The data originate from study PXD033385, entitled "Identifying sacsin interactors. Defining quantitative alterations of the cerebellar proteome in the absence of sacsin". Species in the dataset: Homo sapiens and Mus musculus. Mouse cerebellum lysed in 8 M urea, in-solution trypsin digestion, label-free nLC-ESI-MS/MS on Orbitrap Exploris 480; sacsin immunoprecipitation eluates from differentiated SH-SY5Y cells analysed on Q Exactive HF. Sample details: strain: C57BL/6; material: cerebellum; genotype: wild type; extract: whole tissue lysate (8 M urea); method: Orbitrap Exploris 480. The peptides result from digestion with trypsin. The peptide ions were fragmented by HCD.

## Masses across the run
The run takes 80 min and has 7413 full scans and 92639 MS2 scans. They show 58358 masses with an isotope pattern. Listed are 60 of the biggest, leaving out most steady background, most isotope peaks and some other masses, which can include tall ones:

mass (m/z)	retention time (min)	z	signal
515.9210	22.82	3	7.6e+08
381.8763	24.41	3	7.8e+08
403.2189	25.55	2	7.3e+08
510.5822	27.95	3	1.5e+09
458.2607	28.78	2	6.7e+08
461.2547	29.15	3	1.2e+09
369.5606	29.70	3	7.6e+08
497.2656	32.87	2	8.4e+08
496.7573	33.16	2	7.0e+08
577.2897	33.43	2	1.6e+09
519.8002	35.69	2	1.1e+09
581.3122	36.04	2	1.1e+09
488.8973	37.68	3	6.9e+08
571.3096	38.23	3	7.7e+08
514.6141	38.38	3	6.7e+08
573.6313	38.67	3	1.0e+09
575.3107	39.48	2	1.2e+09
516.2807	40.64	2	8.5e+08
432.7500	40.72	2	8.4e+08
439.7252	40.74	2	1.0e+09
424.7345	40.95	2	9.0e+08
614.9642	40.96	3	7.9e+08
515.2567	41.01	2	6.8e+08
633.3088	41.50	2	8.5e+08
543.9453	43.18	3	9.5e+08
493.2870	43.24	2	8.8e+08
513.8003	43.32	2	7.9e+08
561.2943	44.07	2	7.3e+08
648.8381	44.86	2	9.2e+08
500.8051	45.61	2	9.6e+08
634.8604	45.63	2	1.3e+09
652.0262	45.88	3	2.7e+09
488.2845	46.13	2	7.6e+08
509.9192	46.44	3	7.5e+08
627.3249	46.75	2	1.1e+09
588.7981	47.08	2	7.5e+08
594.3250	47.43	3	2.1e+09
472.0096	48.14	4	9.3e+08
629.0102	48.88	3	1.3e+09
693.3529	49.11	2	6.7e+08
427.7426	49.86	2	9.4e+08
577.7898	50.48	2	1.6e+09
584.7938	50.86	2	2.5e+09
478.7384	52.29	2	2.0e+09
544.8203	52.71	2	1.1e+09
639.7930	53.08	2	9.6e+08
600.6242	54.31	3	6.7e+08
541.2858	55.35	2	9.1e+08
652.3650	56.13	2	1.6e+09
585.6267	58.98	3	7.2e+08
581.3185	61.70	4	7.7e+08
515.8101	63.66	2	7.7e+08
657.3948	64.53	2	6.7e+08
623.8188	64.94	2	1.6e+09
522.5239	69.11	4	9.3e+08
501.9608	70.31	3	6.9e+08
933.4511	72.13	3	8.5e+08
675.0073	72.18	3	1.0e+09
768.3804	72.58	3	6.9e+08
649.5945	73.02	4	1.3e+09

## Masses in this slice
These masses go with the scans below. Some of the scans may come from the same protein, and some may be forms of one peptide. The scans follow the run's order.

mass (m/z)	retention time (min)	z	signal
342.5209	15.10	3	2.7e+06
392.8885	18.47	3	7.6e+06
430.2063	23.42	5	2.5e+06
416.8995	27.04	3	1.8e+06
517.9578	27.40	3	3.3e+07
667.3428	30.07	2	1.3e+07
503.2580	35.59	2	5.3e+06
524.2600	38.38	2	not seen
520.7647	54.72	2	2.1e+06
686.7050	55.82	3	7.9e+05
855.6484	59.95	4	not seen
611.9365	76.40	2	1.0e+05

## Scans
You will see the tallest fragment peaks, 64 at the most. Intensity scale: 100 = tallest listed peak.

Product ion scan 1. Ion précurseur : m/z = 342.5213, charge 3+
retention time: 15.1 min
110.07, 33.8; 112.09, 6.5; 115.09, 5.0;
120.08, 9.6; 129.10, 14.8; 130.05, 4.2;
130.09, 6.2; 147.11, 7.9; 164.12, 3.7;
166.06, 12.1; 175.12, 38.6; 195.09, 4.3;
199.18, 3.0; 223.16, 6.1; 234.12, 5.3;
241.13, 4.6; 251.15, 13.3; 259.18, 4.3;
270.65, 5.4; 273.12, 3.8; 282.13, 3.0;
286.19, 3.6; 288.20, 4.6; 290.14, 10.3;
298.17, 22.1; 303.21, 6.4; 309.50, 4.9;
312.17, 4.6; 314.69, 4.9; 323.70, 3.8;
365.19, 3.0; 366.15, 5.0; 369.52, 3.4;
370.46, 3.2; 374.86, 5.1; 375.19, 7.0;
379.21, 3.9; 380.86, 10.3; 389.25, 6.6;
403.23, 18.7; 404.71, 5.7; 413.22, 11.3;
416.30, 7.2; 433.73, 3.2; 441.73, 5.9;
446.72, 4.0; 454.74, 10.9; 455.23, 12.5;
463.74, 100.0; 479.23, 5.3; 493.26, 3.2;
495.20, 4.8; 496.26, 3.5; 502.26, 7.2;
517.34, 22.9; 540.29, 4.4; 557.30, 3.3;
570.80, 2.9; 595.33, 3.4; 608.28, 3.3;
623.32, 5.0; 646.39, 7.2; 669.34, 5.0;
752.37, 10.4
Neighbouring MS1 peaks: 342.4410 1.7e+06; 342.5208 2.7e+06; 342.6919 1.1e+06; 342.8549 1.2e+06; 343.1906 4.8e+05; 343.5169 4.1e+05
Peak assignments: 175.12 [y1] | 290.14 [y2] | 403.23 [y3] | 540.29 [y4] | 270.65 [y4^2] | 669.34 [y5] | 413.22 [y6^2] | 463.74 [y7^2] | 309.50 [y7^3] | 623.32 [b5] | 312.17 [b5^2] | 273.12 [y2-NH3] | 404.71 [y6-NH3^2] | 454.74 [y7-H2O^2] | 455.23 [y7-NH3^2] | 595.33 [a5] | 223.16 [int(HL-CO)] | 251.15 [int(HL)] | 110.07 [imm. H] | 112.09 [imm. R-NH3]
Rank 1: VTREHLDR
Match confidence: 99%
Other contenders: nothing close
Protein: S-adenosylhomocysteine hydrolase-like protein 1 (Ahcyl1, Q80SW1) (or a close relative)

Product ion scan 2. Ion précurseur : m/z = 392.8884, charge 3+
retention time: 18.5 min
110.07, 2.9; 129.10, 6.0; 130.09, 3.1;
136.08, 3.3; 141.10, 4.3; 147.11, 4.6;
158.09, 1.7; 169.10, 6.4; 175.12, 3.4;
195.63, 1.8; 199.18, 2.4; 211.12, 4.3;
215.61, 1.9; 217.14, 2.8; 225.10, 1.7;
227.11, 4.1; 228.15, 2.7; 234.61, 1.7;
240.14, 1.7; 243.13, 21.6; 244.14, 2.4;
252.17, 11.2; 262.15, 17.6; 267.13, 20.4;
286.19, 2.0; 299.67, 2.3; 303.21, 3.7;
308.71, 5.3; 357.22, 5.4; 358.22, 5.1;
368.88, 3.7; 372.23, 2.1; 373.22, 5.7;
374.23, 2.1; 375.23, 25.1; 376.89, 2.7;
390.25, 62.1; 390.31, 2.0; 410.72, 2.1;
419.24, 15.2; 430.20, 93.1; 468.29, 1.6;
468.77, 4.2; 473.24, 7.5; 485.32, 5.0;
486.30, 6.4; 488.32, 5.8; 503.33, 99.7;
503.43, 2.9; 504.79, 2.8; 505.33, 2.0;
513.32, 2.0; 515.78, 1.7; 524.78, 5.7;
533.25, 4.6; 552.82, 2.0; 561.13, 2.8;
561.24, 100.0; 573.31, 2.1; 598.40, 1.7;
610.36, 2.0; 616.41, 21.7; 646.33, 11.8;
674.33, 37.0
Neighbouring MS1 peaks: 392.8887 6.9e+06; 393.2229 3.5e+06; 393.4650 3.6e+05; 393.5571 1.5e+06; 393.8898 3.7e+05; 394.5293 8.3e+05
Peak assignments: 147.11 [y1] | 303.21 [y2] | 390.25 [y3] | 195.63 [y3^2] | 503.33 [y4] | 252.17 [y4^2] | 616.41 [y5] | 308.71 [y5^2] | 374.23 [y6^2] | 228.15 [b2] | 158.09 [b3^2] | 430.20 [b4] | 215.61 [b4^2] | 561.24 [b5] | 674.33 [b6] | 515.78 [b9^2] | 129.10 [y1-H2O] | 130.09 [y1-NH3] | 286.19 [y2-NH3] | 372.23 [y3-H2O] | 373.22 [y3-NH3] | 485.32 [y4-H2O] | 486.30 [y4-NH3] | 598.40 [y5-H2O] | 211.12 [b2-NH3] | 533.25 [a5] | 646.33 [a6] | 244.14 [int(RS)] | 357.22 [int(LSR)] | 473.24 [int(DMLL)]
Rank 1: ARSDMLLSRK
Match confidence: 99%
Other contenders: nothing close
Protein: Protein NipSnap homolog 2 (Nipsnap2, O55126)

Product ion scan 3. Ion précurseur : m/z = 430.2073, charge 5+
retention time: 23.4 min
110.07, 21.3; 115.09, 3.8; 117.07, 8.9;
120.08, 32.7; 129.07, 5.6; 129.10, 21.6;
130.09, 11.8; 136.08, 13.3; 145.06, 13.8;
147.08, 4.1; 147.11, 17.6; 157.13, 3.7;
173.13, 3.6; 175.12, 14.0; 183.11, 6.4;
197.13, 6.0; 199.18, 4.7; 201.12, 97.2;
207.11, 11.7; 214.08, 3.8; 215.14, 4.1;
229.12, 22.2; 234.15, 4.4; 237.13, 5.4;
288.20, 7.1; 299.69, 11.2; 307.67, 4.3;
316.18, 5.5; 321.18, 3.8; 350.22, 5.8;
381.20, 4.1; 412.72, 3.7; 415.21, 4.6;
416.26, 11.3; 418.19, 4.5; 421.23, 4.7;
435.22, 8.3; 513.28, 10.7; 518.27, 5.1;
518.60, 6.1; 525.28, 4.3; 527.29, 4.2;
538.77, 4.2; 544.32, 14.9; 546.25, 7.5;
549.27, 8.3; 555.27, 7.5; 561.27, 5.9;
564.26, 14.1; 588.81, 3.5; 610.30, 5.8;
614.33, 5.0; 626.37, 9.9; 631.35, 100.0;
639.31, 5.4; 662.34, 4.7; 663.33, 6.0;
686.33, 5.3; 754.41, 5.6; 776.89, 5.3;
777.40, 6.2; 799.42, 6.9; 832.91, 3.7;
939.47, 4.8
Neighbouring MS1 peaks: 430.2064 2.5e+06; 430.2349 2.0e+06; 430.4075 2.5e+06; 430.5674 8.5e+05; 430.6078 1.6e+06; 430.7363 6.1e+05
Peak assignments: 147.11 [y1] | 549.27 [y4] | 686.33 [y5] | 799.42 [y6] | 525.28 [y8^2] | 662.34 [y10^2] | 776.89 [y12^2] | 518.27 [y12^3] | 561.27 [y13^3] | 610.30 [y14^3] | 639.31 [y15^3] | 145.06 [b2] | 129.10 [y1-H2O] | 130.09 [y1-NH3] | 832.91 [y13-NH3^2] | 214.08 [b3-H2O] | 117.07 [a2] | 110.07 [imm. H] | 120.08 [imm. F] | 518.60 [y12^3 iso1]
Rank 1: SGSSFETQHHHLLHC[Carbamidomethyl]LEK
Match confidence: 99%
Other contenders: nothing close
Protein: A-type voltage-gated potassium channel KCND2 (Kcnd2, Q9Z0V2)

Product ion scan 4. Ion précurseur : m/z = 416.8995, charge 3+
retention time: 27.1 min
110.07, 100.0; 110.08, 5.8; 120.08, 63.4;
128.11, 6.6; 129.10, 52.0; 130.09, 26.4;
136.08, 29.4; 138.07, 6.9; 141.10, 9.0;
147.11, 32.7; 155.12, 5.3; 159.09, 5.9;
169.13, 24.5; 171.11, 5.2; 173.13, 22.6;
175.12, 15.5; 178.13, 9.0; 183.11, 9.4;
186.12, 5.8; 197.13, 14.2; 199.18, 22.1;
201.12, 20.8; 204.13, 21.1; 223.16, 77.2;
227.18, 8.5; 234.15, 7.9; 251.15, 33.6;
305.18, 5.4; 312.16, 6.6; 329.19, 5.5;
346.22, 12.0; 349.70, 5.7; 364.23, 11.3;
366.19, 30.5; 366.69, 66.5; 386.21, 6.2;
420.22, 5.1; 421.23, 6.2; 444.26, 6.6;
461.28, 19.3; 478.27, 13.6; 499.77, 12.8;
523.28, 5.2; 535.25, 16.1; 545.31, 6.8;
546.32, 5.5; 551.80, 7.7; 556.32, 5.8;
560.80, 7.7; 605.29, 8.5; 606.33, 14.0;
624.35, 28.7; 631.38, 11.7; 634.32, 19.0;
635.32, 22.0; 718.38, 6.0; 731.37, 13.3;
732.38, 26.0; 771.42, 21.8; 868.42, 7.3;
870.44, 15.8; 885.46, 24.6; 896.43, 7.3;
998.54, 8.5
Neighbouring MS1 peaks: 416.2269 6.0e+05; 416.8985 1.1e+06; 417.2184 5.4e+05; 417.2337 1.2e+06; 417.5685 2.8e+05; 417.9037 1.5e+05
Peak assignments: 147.11 [y1] | 204.13 [y2] | 305.18 [y3] | 461.28 [y4] | 624.35 [y5] | 771.42 [y6] | 386.21 [y6^2] | 885.46 [y7] | 998.54 [y8] | 499.77 [y8^2] | 556.32 [y9^2] | 251.15 [b2] | 364.23 [b3] | 478.27 [b4] | 523.28 [b8^2] | 551.80 [b9^2] | 129.10 [y1-H2O] | 130.09 [y1-NH3] | 186.12 [y2-H2O] | 444.26 [y4-NH3] | 606.33 [y5-H2O] | 346.22 [b3-H2O] | 223.16 [a2] | 199.18 [int(IL-CO)] | 227.18 [int(IL)] | 110.07 [imm. H] | 120.08 [imm. F] | 136.08 [imm. Y]
Rank 1: HILNFYRTGK
Match confidence: 99%
Other contenders: nothing close
Protein: A-type voltage-gated potassium channel KCND2 (Kcnd2, Q9Z0V2)
Further peaks fit a co-eluting peptide: VPVDWSK, charge 2, m/z 415.72; its peaks: 197.13 [b2] | 234.15 [y2] | 420.22 [y3] | 535.25 [y4] | 634.32 [y5] | 731.37 [y6]

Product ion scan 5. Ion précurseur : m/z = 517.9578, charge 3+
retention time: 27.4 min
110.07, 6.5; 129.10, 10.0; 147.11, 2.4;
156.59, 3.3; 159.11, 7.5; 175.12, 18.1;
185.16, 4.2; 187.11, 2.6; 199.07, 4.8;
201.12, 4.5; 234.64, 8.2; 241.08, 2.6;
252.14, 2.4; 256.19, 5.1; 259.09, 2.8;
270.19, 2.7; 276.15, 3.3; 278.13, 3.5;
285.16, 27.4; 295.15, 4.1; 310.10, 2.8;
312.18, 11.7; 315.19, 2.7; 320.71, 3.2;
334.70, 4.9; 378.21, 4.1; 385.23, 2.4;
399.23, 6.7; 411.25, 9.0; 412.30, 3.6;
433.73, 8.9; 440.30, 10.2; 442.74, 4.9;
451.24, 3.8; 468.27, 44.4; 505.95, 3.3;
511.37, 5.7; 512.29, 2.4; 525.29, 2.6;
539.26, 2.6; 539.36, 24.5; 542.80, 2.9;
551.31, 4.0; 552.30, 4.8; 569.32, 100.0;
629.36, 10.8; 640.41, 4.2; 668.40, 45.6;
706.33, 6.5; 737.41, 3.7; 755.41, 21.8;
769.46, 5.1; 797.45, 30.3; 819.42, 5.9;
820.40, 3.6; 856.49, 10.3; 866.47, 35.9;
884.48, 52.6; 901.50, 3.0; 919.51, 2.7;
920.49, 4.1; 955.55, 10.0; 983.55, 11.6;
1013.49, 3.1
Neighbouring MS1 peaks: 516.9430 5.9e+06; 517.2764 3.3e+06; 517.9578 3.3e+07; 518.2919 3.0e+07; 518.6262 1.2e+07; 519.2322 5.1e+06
Peak assignments: 175.12 [y1] | 312.18 [y2] | 156.59 [y2^2] | 411.25 [y3] | 468.27 [y4] | 234.64 [y4^2] | 569.32 [y5] | 285.16 [y5^2] | 755.41 [y7] | 378.21 [y7^2] | 1013.49 [y9] | 270.19 [b2] | 440.30 [b4] | 539.36 [b5] | 668.40 [b6] | 797.45 [b7] | 399.23 [b7^2] | 884.48 [b8] | 442.74 [b8^2] | 983.55 [b9] | 542.80 [b10^2] | 295.15 [y2-NH3] | 451.24 [y4-NH3] | 551.31 [y5-H2O] | 276.15 [y5-H2O^2] | 737.41 [y7-H2O] | 866.47 [b8-H2O] | 433.73 [b8-H2O^2] | 412.30 [a4] | 511.37 [a5] | 640.41 [a6] | 769.46 [a7] | 856.49 [a8] | 955.55 [a9] | 159.11 [int(SV-CO)] | 187.11 [int(SV)] | 201.12 [int(VT)] | 241.08 [int(EE-H2O)] | 259.09 [int(EE)] | 110.07 [imm. H]
Rank 1: IRGIVEESVTGVHR
Match confidence: 99%
Other contenders: nothing close
Protein: S-adenosylhomocysteine hydrolase-like protein 1 (Ahcyl1, Q80SW1)

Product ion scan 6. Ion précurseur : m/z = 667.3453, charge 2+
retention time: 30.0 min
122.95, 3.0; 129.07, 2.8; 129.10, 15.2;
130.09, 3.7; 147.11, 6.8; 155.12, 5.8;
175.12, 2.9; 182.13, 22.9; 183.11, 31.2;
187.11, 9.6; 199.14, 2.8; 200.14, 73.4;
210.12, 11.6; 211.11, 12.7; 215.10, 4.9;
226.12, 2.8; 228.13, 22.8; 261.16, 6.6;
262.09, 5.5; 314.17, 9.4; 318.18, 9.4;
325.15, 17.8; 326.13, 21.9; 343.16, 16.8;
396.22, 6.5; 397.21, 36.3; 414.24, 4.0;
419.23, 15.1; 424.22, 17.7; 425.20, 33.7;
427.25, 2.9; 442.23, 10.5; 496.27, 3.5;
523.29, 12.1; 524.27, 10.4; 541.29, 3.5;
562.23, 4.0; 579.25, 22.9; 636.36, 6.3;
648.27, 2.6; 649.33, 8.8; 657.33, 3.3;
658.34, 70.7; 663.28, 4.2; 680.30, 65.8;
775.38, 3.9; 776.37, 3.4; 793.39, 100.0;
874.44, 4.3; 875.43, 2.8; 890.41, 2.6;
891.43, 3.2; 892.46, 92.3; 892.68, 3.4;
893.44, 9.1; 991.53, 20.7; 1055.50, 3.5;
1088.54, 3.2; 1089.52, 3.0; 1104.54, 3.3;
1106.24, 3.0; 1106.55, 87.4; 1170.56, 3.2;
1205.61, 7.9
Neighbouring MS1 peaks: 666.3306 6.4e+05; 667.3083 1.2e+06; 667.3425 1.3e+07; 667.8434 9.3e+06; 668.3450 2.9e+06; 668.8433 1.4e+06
Peak assignments: 147.11 [y1] | 261.16 [y2] | 318.18 [y3] | 419.23 [y4] | 579.25 [y5] | 680.30 [y6] | 793.39 [y7] | 892.46 [y8] | 991.53 [y9] | 1106.55 [y10] | 1205.61 [y11] | 228.13 [b2] | 343.16 [b3] | 442.23 [b4] | 541.29 [b5] | 129.10 [y1-H2O] | 130.09 [y1-NH3] | 562.23 [y5-NH3] | 663.28 [y6-NH3] | 775.38 [y7-H2O] | 776.37 [y7-NH3] | 874.44 [y8-H2O] | 875.43 [y8-NH3] | 1088.54 [y10-H2O] | 1089.52 [y10-NH3] | 210.12 [b2-H2O] | 211.11 [b2-NH3] | 325.15 [b3-H2O] | 326.13 [b3-NH3] | 424.22 [b4-H2O] | 425.20 [b4-NH3] | 523.29 [b5-H2O] | 524.27 [b5-NH3] | 636.36 [b6-H2O] | 200.14 [a2] | 414.24 [a4] | 658.34 [precursor-H2O^2] | 187.11 [int(VD-CO)] | 199.14 [int(VV)] | 215.10 [int(VD)] | 262.09 [int(TC[Carbamidomethyl])] | 314.17 [int(VDV)] | 427.25 [int(DVVI)]
Rank 1: QVDVVITC[Carbamidomethyl]TGNK
Match confidence: 99%
Other contenders: nothing close
Protein: S-adenosylhomocysteine hydrolase-like protein 1 (Ahcyl1, Q80SW1)

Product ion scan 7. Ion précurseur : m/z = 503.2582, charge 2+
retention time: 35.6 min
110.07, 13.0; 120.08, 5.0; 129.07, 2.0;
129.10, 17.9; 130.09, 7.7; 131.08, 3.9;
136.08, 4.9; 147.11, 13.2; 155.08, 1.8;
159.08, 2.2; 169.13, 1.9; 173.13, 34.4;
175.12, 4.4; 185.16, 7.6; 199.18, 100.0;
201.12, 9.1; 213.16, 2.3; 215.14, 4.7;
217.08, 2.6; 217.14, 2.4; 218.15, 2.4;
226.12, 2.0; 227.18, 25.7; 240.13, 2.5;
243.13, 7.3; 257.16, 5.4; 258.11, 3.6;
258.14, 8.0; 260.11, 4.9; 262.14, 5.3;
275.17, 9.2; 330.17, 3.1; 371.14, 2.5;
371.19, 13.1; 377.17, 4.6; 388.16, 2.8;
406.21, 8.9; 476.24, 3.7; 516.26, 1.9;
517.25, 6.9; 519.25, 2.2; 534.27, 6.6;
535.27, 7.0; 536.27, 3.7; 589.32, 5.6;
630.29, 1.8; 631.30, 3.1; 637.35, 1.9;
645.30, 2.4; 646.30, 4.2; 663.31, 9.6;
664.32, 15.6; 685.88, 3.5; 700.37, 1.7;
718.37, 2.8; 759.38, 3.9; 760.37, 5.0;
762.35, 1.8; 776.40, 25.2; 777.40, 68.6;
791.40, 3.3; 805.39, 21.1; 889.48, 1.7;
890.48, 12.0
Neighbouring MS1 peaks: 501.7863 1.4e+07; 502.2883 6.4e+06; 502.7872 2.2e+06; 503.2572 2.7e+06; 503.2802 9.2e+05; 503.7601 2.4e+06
Peak assignments: 147.11 [y1] | 262.14 [y2] | 377.17 [y3] | 476.24 [y4] | 589.32 [y5] | 718.37 [y6] | 805.39 [y7] | 201.12 [b2] | 129.10 [y1-H2O] | 130.09 [y1-NH3] | 173.13 [a2]
Rank 1: SLSELVDDK
Match confidence: 99%
Other contenders: nothing close
Protein: PH and SEC7 domain-containing protein 2 (Psd2, Q6P1I6)
Further peaks fit a co-eluting peptide: LILEQMQK, charge 2, m/z 501.79; its peaks: 227.18 [b2] | 275.17 [y2] | 406.21 [y3] | 534.27 [y4] | 663.31 [y5] | 776.40 [y6] | 889.48 [y7]

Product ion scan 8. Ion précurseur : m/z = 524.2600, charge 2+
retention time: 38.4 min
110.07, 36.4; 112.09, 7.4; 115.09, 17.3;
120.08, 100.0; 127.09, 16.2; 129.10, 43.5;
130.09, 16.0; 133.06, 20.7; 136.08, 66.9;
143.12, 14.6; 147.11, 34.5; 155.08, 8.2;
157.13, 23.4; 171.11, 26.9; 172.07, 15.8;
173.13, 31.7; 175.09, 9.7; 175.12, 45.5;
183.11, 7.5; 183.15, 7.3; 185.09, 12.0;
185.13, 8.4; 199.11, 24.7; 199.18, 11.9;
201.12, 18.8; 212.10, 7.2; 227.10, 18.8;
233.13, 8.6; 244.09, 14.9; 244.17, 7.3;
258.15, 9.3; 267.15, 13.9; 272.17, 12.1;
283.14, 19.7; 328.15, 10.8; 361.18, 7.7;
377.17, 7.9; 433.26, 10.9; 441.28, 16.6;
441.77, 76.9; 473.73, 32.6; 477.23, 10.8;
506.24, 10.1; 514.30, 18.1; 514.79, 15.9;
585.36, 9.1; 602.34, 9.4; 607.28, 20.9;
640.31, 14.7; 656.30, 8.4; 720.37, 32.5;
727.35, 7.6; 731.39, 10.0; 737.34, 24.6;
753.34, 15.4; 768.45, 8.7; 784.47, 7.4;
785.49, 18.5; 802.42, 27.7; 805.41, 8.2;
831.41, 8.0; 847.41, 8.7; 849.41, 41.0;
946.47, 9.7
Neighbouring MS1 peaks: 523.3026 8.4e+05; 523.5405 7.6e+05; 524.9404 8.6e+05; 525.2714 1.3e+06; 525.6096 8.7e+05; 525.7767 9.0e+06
Peak assignments: 175.12 [y1] | 506.24 [y3] | 607.28 [y4] | 720.37 [y5] | 849.41 [y6] | 946.47 [y7] | 473.73 [y7^2] | 199.11 [b2] | 328.15 [b3] | 831.41 [y6-H2O] | 171.11 [a2] | 112.09 [imm. R-NH3]
Rank 1: TPELTW[Oxidation]ER
Match confidence: 75%
Other contenders: other - 25%
Protein: S-adenosylhomocysteine hydrolase-like protein 1 (Ahcyl1, Q80SW1) (or a close relative), if the peptide is right

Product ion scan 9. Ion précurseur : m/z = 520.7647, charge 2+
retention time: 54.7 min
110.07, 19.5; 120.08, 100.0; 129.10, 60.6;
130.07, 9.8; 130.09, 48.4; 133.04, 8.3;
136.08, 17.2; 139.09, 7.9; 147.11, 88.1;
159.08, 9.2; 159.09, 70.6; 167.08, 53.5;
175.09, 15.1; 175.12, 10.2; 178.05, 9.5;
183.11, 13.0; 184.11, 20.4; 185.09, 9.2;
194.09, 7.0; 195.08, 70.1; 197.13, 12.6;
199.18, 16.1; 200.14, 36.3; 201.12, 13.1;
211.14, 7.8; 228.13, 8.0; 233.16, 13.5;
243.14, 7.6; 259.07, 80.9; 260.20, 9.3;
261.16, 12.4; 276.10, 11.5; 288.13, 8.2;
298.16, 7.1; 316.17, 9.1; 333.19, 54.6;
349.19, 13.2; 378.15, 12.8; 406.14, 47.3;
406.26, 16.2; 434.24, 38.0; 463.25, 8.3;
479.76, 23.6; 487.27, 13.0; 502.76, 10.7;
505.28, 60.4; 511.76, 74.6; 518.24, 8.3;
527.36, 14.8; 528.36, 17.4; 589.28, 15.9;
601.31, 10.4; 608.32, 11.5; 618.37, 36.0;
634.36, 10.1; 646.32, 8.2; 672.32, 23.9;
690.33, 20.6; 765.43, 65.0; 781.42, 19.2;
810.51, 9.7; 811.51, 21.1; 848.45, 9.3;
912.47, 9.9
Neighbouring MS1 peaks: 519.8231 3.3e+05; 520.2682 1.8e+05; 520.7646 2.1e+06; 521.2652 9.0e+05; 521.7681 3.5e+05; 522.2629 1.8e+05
Peak assignments: 147.11 [y1] | 333.19 [y2] | 434.24 [y3] | 505.28 [y4] | 618.37 [y5] | 765.43 [y6] | 912.47 [y7] | 276.10 [b2] | 129.10 [y1-H2O] | 130.09 [y1-NH3] | 316.17 [y2-NH3] | 487.27 [y4-H2O] | 259.07 [b2-NH3] | 406.14 [b3-NH3] | 518.24 [b4-H2O] | 589.28 [b5-H2O] | 690.33 [b6-H2O] | 511.76 [precursor-H2O^2] | 233.16 [int(FL-CO)] | 261.16 [int(FL)] | 288.13 [int(TW)] | 120.08 [imm. F] | 159.09 [imm. W]
Rank 1: QM[Oxidation]FLATWK
Match confidence: 99%
Other contenders: nothing close
Protein: AP-1 complex subunit beta-1 (Ap1b1, O35643)

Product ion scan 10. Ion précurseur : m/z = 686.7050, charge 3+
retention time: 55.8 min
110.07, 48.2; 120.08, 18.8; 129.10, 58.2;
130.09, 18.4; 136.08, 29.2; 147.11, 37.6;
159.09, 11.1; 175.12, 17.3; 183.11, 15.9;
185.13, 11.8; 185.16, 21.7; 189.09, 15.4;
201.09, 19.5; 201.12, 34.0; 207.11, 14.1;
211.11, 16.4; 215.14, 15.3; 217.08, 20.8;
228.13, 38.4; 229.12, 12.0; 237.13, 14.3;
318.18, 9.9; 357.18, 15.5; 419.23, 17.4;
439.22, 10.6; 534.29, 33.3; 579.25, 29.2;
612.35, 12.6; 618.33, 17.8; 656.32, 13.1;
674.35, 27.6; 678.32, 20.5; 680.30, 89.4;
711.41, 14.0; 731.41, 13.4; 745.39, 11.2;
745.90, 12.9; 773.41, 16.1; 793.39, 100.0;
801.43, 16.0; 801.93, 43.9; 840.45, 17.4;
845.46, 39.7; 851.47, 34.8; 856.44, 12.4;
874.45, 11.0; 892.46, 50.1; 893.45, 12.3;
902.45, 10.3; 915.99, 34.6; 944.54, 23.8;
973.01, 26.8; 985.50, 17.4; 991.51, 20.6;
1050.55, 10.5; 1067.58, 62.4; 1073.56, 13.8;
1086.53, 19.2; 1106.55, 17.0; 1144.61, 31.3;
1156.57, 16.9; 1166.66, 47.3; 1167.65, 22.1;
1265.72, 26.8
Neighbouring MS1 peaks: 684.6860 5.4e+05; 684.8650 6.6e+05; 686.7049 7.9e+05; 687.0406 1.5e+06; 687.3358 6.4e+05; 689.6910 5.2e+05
Compared with scan 6, the neutral mass is about 724.42 Da heavier. The peaks in common include scan 6's y3, y4, y5, y6, y7, y8, y9 and y10. Moved by the same mass: that scan's b3 to 1067.58 (b9 here), b4 to 1166.66 (b10 here), b5 to 1265.72 (b11 here).
Peak assignments: 147.11 [y1] | 318.18 [y3] | 419.23 [y4] | 579.25 [y5] | 680.30 [y6] | 793.39 [y7] | 892.46 [y8] | 991.51 [y9] | 1106.55 [y10] | 745.39 [y13^2] | 801.93 [y14^2] | 851.47 [y15^2] | 915.99 [y16^2] | 973.01 [y17^2] | 228.13 [b2] | 357.18 [b3] | 1067.58 [b9] | 534.29 [b9^2] | 1166.66 [b10] | 1265.72 [b11] | 129.10 [y1-H2O] | 130.09 [y1-NH3] | 874.45 [y8-H2O] | 211.11 [b2-NH3] | 439.22 [b4-NH3] | 1050.55 [b9-NH3] | 201.12 [int(EV-CO)] | 215.14 [int(IT)] | 229.12 [int(EV)]
Rank 1: LNEVIRQVDVVITC[Carbamidomethyl]TGNK
Match confidence: 99%
Other contenders: nothing close
Protein: S-adenosylhomocysteine hydrolase-like protein 1 (Ahcyl1, Q80SW1)

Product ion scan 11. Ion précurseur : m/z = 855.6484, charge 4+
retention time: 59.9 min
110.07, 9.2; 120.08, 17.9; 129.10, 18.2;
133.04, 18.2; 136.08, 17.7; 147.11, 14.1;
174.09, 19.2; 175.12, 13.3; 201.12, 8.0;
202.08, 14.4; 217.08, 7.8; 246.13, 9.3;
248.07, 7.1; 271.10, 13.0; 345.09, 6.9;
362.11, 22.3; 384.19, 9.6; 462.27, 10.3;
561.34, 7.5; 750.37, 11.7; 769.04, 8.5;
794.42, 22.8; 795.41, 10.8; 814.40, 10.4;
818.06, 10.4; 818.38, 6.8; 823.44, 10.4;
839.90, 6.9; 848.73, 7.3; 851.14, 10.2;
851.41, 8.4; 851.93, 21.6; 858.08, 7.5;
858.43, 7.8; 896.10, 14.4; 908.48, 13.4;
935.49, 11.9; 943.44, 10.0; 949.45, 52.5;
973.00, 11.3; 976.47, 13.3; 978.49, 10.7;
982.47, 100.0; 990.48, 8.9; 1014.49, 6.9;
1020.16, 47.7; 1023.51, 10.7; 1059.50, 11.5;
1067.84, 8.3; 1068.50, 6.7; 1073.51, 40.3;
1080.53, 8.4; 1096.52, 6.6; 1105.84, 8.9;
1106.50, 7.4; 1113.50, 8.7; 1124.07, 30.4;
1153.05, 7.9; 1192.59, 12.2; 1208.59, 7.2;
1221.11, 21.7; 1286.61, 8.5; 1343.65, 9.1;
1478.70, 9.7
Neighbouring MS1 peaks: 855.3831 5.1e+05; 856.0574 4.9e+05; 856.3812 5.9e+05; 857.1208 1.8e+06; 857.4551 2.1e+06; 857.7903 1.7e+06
Peak assignments: 175.12 [y1] | 794.42 [y13^2] | 851.93 [y14^2] | 908.48 [y15^2] | 973.00 [y16^2] | 1023.51 [y17^2] | 1080.53 [y18^2] | 1124.07 [y19^2] | 1192.59 [y20^2] | 795.41 [y20^3] | 1221.11 [y21^2] | 814.40 [y21^3] | 1286.61 [y22^2] | 858.08 [y22^3] | 1343.65 [y23^2] | 896.10 [y23^3] | 949.45 [y24^3] | 982.47 [y25^3] | 1020.16 [y26^3] | 1073.51 [y27^3] | 202.08 [b2] | 362.11 [b3] | 1014.49 [y8-NH3] | 345.09 [b3-NH3] | 174.09 [a2] | 851.14 [precursor-H2O^4] | 851.41 [precursor-NH3^4] | 201.12 [int(VT)] | 248.07 [int(SC[Carbamidomethyl])] | 110.07 [imm. H] | 133.04 [imm. C(cam)]
Rank 1: NSC[Carbamidomethyl]IVC[Carbamidomethyl]NMGHSNTEIDVTSLRTPELTWER
Match confidence: 99%
Other contenders: nothing close
Protein: S-adenosylhomocysteine hydrolase-like protein 1 (Ahcyl1, Q80SW1)

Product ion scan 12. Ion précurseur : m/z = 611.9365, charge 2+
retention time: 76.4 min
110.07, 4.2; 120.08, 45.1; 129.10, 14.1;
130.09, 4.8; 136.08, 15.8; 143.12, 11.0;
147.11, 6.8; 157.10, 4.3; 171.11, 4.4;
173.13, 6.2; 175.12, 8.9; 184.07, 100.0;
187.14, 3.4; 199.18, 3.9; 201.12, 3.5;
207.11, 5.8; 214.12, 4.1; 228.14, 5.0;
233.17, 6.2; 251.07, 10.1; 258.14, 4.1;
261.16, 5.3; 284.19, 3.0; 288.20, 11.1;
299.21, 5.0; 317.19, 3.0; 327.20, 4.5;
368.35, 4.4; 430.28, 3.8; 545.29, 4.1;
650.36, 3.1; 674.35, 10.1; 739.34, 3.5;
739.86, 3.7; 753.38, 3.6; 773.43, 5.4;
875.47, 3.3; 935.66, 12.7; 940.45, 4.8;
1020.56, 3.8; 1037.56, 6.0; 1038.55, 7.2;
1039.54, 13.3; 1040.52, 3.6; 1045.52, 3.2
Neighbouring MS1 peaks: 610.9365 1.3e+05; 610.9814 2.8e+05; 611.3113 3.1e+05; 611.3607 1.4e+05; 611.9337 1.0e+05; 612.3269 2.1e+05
Peak assignments: none made
Rank 1: none found
Seems to contain ions of: GVGIISEGNETVEDIAAR, charge 3, m/z 610.65; its peaks: 157.10 [b2] | 175.12 [y1] | 214.12 [b3] | 317.19 [y3] | 327.20 [b4] | 430.28 [y4] | 674.35 [y6]

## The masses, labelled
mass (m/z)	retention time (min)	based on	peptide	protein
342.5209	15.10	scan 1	VTREHLDR	Ahcyl1 (or a close relative)
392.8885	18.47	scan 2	ARSDMLLSRK	Nipsnap2
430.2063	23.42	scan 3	SGSSFETQHHHLLHC[Carbamidomethyl]LEK	Kcnd2
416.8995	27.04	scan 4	HILNFYRTGK	Kcnd2
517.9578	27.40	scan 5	IRGIVEESVTGVHR	Ahcyl1
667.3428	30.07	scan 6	QVDVVITC[Carbamidomethyl]TGNK	Ahcyl1
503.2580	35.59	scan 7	SLSELVDDK	Psd2
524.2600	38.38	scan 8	TPELTW[Oxidation]ER (uncertain)	Ahcyl1 (or a close relative), if the peptide is right
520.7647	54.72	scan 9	QM[Oxidation]FLATWK	Ap1b1
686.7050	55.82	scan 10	LNEVIRQVDVVITC[Carbamidomethyl]TGNK	Ahcyl1
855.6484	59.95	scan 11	NSC[Carbamidomethyl]IVC[Carbamidomethyl]NMGHSNTEIDVTSLRTPELTWER	Ahcyl1
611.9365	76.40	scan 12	unknown	-

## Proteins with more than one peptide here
- Scans 1, 5, 6, 10 and 11: 5 peptides of S-adenosylhomocysteine hydrolase-like protein 1 (Ahcyl1, Q80SW1). These scans cover residues 248-261, 360-377, 380-387 and 390-418 of its 530 residues. 1 of the peptides could also come from a close relative. Scan 8 may belong here too.
- Scans 3 and 4: 2 peptides of A-type voltage-gated potassium channel KCND2 (Kcnd2, Q9Z0V2). These scans cover residues 94-103 and 470-487 of its 630 residues.